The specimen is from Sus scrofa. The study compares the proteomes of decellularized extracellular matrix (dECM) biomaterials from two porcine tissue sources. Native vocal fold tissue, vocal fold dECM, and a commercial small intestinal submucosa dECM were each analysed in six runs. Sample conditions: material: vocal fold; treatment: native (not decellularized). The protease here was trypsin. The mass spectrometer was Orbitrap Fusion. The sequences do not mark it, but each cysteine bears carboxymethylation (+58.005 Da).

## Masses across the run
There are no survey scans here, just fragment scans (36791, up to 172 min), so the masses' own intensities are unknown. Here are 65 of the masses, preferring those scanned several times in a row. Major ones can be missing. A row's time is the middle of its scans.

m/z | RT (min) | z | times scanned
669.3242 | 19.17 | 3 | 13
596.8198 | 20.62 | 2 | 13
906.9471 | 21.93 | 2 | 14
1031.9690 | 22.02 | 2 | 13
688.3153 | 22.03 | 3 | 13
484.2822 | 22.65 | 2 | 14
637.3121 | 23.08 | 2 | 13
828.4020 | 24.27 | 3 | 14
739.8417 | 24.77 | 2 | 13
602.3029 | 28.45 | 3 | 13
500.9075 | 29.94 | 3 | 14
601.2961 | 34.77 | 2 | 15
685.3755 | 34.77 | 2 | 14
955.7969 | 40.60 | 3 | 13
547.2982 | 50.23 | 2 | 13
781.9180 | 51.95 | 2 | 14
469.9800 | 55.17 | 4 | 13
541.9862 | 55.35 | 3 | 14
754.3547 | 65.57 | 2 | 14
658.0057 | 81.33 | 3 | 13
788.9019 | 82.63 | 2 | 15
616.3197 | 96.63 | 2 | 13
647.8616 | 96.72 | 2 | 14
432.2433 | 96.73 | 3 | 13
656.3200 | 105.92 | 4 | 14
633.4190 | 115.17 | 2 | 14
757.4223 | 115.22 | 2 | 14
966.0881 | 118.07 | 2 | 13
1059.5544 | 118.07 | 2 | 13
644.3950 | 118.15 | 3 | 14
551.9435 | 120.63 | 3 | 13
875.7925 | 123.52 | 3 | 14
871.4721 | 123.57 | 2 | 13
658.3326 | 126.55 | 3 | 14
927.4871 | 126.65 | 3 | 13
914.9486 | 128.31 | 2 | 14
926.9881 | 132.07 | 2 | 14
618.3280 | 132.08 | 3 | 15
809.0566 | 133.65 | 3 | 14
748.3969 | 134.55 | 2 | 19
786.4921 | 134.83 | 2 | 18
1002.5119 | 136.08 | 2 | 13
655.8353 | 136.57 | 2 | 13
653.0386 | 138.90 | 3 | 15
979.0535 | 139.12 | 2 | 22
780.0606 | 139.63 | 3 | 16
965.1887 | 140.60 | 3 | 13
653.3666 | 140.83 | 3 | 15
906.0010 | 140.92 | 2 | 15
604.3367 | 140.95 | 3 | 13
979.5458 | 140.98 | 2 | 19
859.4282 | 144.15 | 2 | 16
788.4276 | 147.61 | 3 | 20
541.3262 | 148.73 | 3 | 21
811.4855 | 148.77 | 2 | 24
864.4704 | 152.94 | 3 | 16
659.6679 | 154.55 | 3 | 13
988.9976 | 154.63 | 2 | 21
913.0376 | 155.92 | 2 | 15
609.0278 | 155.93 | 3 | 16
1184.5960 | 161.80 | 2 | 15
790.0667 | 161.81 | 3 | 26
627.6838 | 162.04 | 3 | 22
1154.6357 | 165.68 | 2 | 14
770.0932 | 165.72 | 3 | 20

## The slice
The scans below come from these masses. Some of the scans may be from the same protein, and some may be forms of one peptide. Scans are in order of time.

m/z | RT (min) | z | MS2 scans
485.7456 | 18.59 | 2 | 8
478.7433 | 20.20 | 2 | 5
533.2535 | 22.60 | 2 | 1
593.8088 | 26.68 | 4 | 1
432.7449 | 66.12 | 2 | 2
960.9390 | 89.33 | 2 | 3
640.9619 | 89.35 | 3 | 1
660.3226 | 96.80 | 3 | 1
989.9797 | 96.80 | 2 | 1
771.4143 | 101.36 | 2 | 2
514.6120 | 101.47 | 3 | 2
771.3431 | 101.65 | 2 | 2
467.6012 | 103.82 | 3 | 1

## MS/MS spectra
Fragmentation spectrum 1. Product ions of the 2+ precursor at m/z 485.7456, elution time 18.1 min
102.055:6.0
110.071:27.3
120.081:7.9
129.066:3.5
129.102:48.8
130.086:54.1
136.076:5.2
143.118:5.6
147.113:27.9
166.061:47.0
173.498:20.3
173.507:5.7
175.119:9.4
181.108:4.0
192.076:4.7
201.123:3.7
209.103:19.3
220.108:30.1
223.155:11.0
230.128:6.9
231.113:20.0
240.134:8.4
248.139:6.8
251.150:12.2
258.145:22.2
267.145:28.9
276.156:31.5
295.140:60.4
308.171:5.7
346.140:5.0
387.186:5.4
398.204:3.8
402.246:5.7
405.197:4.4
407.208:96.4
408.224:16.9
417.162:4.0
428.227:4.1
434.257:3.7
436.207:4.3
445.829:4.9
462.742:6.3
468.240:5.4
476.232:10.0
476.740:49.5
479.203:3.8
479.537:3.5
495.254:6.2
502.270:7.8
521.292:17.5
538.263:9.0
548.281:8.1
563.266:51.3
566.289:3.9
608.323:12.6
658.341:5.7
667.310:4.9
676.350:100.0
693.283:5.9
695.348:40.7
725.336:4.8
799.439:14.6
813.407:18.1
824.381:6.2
Peaks accounted for: y1 (147.11), y4 (434.26), y5 (521.29), y6 (608.32), y7 (695.35), b8 (824.38), y1-H2O (129.10), y1-NH3 (130.09), b3-NH3 (346.14), b7-H2O (693.28), a2 (248.14), p-H2O++ (476.74), imm. F (120.08)
Sequence: QFSSSSSIK, probability 0.99

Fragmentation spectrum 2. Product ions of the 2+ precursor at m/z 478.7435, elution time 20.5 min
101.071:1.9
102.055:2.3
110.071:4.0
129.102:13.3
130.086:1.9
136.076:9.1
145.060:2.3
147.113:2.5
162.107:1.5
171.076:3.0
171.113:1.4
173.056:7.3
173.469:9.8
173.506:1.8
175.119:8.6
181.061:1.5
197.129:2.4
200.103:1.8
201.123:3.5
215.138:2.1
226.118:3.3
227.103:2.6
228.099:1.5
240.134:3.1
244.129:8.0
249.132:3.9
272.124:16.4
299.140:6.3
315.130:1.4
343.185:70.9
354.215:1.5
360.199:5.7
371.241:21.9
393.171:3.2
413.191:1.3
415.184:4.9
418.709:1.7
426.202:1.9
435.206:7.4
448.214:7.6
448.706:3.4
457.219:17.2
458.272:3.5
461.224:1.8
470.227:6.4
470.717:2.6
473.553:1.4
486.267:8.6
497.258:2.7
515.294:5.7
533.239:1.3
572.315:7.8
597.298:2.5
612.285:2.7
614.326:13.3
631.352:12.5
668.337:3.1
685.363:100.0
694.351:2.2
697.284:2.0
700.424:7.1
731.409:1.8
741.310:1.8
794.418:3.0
Peaks accounted for: y1 (175.12), y3 (371.24), y4 (486.27), y5 (614.33), y6 (685.36), y6++ (343.19), b2 (173.06), b3 (272.12), y3-NH3 (354.22), y5-NH3 (597.30), y6-NH3 (668.34), a2 (145.06), a3 (244.13), p-NH3++ (470.23), int(VA) (171.11), int(PV) (197.13), int(AQ) (200.10), int(AQD) (315.13), imm. Q (101.07)
Sequence: DGVAQDPVR, probability 0.99

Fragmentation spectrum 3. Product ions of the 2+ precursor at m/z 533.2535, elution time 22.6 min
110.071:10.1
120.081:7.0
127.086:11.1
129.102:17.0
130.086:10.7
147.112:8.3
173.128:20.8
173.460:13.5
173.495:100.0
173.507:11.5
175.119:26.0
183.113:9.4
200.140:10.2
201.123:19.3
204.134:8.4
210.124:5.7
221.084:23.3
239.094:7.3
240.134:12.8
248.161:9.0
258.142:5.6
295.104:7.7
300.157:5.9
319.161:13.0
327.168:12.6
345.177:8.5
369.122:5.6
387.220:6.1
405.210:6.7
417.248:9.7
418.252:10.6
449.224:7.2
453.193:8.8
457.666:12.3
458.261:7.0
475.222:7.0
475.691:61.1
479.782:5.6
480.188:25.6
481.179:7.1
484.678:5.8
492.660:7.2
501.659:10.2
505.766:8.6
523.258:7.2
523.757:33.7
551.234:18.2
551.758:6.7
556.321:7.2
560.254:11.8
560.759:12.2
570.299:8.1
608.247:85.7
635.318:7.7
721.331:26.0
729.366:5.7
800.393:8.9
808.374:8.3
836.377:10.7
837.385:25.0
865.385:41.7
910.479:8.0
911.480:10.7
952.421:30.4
Peaks accounted for: y1 (175.12), y4 (480.19), y6 (608.25), y7 (721.33), y9 (865.39), y10 (952.42), b2 (201.12), b3 (258.14), b4 (345.18), b5 (458.26), b2-H2O (183.11), b3-H2O (240.13), b4-H2O (327.17), a2 (173.13)
Sequence: LSGSLGAGSCR, probability 0.99

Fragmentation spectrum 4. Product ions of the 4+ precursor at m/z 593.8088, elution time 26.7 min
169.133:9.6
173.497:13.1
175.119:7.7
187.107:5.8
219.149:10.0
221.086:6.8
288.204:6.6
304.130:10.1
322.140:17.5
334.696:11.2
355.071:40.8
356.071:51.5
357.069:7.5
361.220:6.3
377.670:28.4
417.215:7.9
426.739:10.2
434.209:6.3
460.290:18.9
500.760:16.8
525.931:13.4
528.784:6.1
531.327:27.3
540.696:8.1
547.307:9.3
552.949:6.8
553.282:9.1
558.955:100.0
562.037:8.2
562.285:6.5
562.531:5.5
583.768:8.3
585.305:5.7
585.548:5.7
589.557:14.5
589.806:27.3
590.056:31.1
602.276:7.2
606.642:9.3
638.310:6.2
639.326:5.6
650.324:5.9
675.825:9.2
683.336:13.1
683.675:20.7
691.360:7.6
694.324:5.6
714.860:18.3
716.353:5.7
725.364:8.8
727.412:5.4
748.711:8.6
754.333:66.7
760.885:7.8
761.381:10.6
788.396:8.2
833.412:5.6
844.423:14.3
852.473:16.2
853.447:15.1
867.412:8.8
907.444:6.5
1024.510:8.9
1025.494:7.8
Peaks accounted for: y1 (175.12), y3 (361.22), y4 (460.29), y5 (531.33), y6++ (334.70), y8 (852.47), y8++ (426.74), y11++ (547.31), y17+++ (606.64), y19++ (1024.51), y19+++ (683.34), y20+++ (716.35), y21+++ (748.71), b10++ (583.77), b12++ (675.83), b13++ (725.36), b14++ (760.89), b18+++ (638.31), b16-NH3++ (844.42), p-NH3++++ (589.56), p-NH3++++ 13C (589.81), p-NH3++++ 13C2 (590.06), y19+++ 13C (683.68), b14++ 13C (761.38)
Sequence: KPVTEAQNCHLAVAPSHAVVSR, probability 0.99

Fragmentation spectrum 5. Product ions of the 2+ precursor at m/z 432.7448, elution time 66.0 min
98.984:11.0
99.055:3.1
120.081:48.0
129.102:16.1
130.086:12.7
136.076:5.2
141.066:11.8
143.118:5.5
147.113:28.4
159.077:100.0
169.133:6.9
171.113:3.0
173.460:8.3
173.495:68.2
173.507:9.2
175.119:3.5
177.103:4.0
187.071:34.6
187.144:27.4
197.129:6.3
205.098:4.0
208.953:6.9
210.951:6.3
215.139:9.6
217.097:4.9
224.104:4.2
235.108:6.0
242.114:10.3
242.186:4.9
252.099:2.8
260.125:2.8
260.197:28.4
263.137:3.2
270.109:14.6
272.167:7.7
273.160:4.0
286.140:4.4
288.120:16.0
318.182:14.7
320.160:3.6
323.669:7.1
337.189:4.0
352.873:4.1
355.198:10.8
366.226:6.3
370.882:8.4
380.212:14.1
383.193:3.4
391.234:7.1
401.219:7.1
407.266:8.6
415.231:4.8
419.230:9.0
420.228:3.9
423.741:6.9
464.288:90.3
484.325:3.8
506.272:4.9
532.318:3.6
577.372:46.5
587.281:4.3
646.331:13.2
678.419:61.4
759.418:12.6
Peaks accounted for: y1 (147.11), y2 (260.20), y3 (407.27), y4 (464.29), y5 (577.37), y6 (678.42), b2 (187.07), b3 (288.12), y1-H2O (129.10), y1-NH3 (130.09), y2-H2O (242.19), y7-H2O++ (366.23), b3-H2O (270.11), b4-H2O (383.19), b6-H2O (587.28), a2 (159.08), a3 (260.13), p-H2O++ (423.74), int(IG-CO) (143.12), int(IG) (171.11), int(GF-CO) (177.10), int(TI-CO) (187.14), int(TI-H2O) (197.13), int(GF) (205.10), int(TI) (215.14), int(IGF) (318.18), int(TIGF) (419.23), imm. F (120.08)
Sequence: DATIGFLK, probability 0.99

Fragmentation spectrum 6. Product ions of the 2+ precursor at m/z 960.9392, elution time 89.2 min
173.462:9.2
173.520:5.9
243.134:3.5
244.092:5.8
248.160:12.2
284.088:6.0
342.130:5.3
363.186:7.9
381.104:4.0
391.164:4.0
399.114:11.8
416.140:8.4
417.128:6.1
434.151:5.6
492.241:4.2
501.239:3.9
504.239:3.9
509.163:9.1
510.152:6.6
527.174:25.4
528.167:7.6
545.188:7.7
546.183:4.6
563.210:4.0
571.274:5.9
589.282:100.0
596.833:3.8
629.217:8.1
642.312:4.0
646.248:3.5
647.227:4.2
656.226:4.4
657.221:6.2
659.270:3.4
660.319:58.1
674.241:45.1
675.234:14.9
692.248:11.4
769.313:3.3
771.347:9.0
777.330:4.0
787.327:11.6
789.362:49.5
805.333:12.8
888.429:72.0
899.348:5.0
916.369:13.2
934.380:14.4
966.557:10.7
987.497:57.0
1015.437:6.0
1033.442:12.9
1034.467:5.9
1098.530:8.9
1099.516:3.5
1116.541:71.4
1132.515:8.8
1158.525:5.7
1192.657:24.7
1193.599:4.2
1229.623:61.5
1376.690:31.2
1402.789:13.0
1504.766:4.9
Peaks accounted for: y2 (248.16), y3 (363.19), y5 (589.28), y6 (660.32), y7 (789.36), y8 (888.43), y9 (987.50), y10 (1116.54), y11 (1229.62), y12 (1376.69), y13 (1504.77), b4 (417.13), b5 (545.19), b6 (692.25), b7 (805.33), b8 (934.38), b9 (1033.44), b10 (1132.52), y5-H2O (571.27), y6-H2O (642.31), y7-H2O (771.35), y10-H2O (1098.53), y10-NH3 (1099.52), b3-H2O (284.09), b4-H2O (399.11), b5-H2O (527.17), b6-H2O (674.24), b7-H2O (787.33), b8-H2O (916.37), b9-H2O (1015.44), int(LE) (243.13), int(DQ) (244.09), int(PED) (342.13), int(DQF) (391.16), int(GDDQ) (416.14)
Sequence: EGDDQFLEVVEAPEDTK, probability 0.99

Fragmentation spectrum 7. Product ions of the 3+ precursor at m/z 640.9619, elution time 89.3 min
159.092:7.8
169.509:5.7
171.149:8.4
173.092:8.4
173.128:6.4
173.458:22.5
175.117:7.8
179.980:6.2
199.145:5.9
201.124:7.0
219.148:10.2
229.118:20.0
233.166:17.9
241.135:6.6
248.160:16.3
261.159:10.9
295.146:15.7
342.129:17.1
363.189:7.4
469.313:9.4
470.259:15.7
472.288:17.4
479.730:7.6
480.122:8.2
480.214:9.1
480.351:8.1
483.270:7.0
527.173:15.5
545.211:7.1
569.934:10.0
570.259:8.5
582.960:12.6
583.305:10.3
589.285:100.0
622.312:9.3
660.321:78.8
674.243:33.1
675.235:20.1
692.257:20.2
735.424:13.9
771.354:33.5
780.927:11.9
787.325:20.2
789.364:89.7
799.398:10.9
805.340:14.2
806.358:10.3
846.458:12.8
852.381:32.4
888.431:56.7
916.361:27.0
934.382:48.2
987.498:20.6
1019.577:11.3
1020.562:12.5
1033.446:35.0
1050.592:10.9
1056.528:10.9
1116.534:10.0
Same neutral mass as scan 6, at another charge and at about the same time. Recurring here: scan 6's y2, y3, y5, y6, y7, y8, y9 and y10.
Peaks accounted for: y2 (248.16), y3 (363.19), y5 (589.29), y5++ (295.15), y6 (660.32), y7 (789.36), y8 (888.43), y9 (987.50), y10 (1116.53), b6 (692.26), b7 (805.34), b8 (934.38), b9 (1033.45), y3-H2O++ (173.09), y7-H2O (771.35), b5-H2O (527.17), b6-H2O (674.24), b6-NH3 (675.24), b7-H2O (787.33), b8-H2O (916.36), int(VV-CO) (171.15), int(VV) (199.15), int(EV-CO) (201.12), int(EV) (229.12), int(FL-CO) (233.17), int(FL) (261.16), int(PED) (342.13)
Sequence: EGDDQFLEVVEAPEDTK, probability 0.99

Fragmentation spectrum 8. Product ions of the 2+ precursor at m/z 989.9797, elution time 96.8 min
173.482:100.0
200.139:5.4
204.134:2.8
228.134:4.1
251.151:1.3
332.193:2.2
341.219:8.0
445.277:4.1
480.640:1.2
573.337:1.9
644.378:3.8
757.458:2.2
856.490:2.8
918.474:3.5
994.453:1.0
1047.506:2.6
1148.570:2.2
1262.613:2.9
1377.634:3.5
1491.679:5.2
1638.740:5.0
Peaks accounted for: y2 (204.13), y3 (332.19), y4 (445.28), y5 (573.34), y6 (644.38), y7 (757.46), y8 (918.47), y9 (1047.51), y10 (1148.57), y11 (1262.61), y12 (1377.63), y13 (1491.68), y14 (1638.74), b2 (228.13), b3 (341.22), a2 (200.14)
Sequence: NLLFNDNTECLAQLQGK, probability 0.99

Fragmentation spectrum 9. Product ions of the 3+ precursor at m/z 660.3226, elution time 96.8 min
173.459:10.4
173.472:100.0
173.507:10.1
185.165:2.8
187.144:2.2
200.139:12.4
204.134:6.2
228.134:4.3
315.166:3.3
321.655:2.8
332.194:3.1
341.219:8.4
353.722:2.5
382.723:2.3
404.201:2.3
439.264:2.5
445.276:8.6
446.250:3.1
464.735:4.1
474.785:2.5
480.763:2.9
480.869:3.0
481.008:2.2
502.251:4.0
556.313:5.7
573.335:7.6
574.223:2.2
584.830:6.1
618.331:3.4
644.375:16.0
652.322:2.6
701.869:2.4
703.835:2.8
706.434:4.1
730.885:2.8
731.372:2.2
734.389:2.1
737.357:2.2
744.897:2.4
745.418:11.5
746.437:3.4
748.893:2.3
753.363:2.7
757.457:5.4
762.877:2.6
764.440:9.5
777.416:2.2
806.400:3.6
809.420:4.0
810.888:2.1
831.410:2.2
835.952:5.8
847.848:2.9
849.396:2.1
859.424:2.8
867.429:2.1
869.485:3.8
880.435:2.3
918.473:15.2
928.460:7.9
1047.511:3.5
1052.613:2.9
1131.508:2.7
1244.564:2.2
The same neutral mass as scan 8, at another charge and at about the same time. The peaks in common include that scan's y2, y3, y4, y5, y6, y7, y8 and y9.
Peaks accounted for: y2 (204.13), y3 (332.19), y4 (445.28), y5 (573.34), y6 (644.38), y7 (757.46), y8 (918.47), y9 (1047.51), b2 (228.13), b3 (341.22), y3-NH3 (315.17), y5-NH3 (556.31), a2 (200.14)
Sequence: NLLFNDNTECLAQLQGK, probability 0.99

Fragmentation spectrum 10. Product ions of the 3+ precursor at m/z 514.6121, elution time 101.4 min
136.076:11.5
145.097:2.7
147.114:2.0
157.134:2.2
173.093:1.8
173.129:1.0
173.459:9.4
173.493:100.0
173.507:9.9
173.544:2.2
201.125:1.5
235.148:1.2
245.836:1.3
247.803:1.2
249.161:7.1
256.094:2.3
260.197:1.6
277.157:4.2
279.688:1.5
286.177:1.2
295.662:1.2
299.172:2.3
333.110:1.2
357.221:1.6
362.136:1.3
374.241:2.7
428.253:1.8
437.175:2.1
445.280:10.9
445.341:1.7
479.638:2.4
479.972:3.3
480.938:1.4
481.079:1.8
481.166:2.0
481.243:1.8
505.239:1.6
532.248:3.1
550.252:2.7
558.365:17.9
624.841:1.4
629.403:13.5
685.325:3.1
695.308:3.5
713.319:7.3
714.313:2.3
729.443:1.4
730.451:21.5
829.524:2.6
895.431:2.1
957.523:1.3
Peaks accounted for: y1 (147.11), y2 (260.20), y3 (374.24), y4 (445.28), y5 (558.37), y5++ (279.69), y6 (629.40), y7 (730.45), y8 (829.52), b2 (277.16), b5 (550.25), b6 (713.32), y3-NH3 (357.22), y4-NH3 (428.25), b5-H2O (532.25), b6-H2O (695.31), b8-H2O (895.43), a2 (249.16), a6 (685.33), int(TA-CO) (145.10), int(TA) (173.09), int(VT-CO) (173.13), int(VT) (201.13), int(TAI) (286.18), int(IAN) (299.17), imm. Y (136.08)
Sequence: YLGSEYVTAIANLK, probability 0.99

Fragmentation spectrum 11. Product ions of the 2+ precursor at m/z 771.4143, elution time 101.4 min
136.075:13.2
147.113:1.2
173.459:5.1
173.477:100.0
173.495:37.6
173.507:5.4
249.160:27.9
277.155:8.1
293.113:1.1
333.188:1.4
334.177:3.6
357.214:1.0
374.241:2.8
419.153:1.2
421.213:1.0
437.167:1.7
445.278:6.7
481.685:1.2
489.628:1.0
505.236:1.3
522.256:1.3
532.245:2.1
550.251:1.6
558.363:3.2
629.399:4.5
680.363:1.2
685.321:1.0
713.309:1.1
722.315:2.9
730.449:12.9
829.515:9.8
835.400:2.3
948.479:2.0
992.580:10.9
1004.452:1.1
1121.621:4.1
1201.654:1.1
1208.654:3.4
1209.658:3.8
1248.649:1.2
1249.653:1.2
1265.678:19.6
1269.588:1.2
Same neutral mass as scan 10, at another charge and at about the same time. Recurring here: scan 10's b6, y1, y3, y4, y5, y6, y7 and y8.
Peaks accounted for: y1 (147.11), y3 (374.24), y4 (445.28), y5 (558.36), y6 (629.40), y7 (730.45), y8 (829.52), y9 (992.58), y10 (1121.62), y11 (1208.65), y12 (1265.68), b2 (277.16), b3 (334.18), b4 (421.21), b5 (550.25), b6 (713.31), y3-NH3 (357.21), y12-NH3 (1248.65), b5-H2O (532.25), a2 (249.16), a5 (522.26), a6 (685.32), int(EY) (293.11), int(GSEY) (437.17), imm. Y (136.08), y11 13C (1209.66), y12-NH3 13C (1249.65)
Sequence: YLGSEYVTAIANLK, probability 0.99
Probable co-eluting peptide: SDDFELLCLDGTR (2+), giving y3 (333.19), y6 (722.32), y7 (835.40), y8 (948.48)

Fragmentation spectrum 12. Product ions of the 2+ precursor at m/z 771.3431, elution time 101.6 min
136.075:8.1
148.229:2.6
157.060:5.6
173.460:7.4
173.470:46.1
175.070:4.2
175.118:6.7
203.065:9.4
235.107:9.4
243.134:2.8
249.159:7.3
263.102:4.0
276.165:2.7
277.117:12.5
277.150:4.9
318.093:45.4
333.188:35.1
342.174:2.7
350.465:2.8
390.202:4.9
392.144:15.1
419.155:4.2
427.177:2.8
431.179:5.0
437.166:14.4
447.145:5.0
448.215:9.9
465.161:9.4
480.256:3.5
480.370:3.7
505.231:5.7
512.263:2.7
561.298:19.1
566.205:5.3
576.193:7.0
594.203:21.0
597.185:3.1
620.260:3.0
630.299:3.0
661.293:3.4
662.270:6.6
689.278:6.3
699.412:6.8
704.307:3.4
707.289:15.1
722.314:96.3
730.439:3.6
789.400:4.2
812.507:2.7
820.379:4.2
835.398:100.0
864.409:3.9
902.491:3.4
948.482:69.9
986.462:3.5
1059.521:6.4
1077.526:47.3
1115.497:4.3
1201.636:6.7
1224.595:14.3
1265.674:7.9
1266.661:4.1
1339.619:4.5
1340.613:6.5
Peaks accounted for: y1 (175.12), y2 (276.17), y3 (333.19), y4 (448.22), y5 (561.30), y6 (722.31), y7 (835.40), y8 (948.48), y9 (1077.53), y10 (1224.60), y11 (1339.62), b2 (203.07), b3 (318.09), b4 (465.16), b5 (594.20), b6 (707.29), b7 (820.38), y6-H2O (704.31), y9-H2O (1059.52), b5-H2O (576.19), b6-H2O (689.28), a2 (175.07), a4 (437.17), a5 (566.21), int(DF-CO) (235.11), int(EL) (243.13), int(DF) (263.10), int(FE) (277.12), int(FEL) (390.20), int(DFE) (392.14), int(DFEL) (505.23), y11 13C (1340.61)
Sequence: SDDFELLCLDGTR, probability 0.99

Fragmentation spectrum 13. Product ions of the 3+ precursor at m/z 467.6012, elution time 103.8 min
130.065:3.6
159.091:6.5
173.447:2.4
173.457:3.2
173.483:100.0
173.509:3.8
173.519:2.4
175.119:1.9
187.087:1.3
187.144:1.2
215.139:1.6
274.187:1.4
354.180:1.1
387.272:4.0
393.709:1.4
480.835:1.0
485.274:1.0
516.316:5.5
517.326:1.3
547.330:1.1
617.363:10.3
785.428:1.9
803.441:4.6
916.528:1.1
Peaks accounted for: y1 (175.12), y2 (274.19), y3 (387.27), y4 (516.32), y5 (617.36), y6 (803.44), y7 (916.53), b5 (485.27), y6-H2O (785.43), y6-NH3++ (393.71), b4-H2O (354.18), imm. W (159.09)
Sequence: AAQTLLWTELVR, probability 0.99

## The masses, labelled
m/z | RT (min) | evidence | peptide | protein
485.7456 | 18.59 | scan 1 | QFSSSSSIK | Keratin, type I cytoskeletal 17 (A0A8D1JAB0) (or a close relative)
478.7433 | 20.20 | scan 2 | DGVAQDPVR | Alpha-1-B glycoprotein (A0A8D1N9D4)
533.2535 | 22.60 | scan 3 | LSGSLGAGSCR | Keratin, type I cytoskeletal 17 (A0A8D1JAB0) (or a close relative)
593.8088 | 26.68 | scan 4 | KPVTEAQNCHLAVAPSHAVVSR | LTF
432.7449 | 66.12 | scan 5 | DATIGFLK | LTF
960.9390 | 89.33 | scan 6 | EGDDQFLEVVEAPEDTK | Alpha-1-B glycoprotein (A0A8D1N9D4)
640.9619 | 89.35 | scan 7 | EGDDQFLEVVEAPEDTK | Alpha-1-B glycoprotein (A0A8D1N9D4)
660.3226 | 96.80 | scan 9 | NLLFNDNTECLAQLQGK | a variant or close relative of LTF
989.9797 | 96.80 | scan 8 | NLLFNDNTECLAQLQGK | a variant or close relative of LTF
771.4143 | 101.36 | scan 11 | YLGSEYVTAIANLK | LTF
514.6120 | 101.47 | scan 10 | YLGSEYVTAIANLK | LTF
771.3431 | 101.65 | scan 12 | SDDFELLCLDGTR | LTF
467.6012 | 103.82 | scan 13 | AAQTLLWTELVR | NDUFS8

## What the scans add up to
- Scans 1 and 3: 2 peptides of Keratin, type I cytoskeletal 17 (A0A8D1JAB0). These scans cover residues 55-63 and 79-89 of its 498 residues.
- Scans 2, 6 and 7: 2 peptides of Alpha-1-B glycoprotein (A0A8D1N9D4). These scans cover residues 63-71 and 156-172 of its 500 residues.
- Scans 4, 5, 8, 9, 10, 11 and 12: 5 peptides of Lactotransferrin (LTF, P14632) or of its close relatives.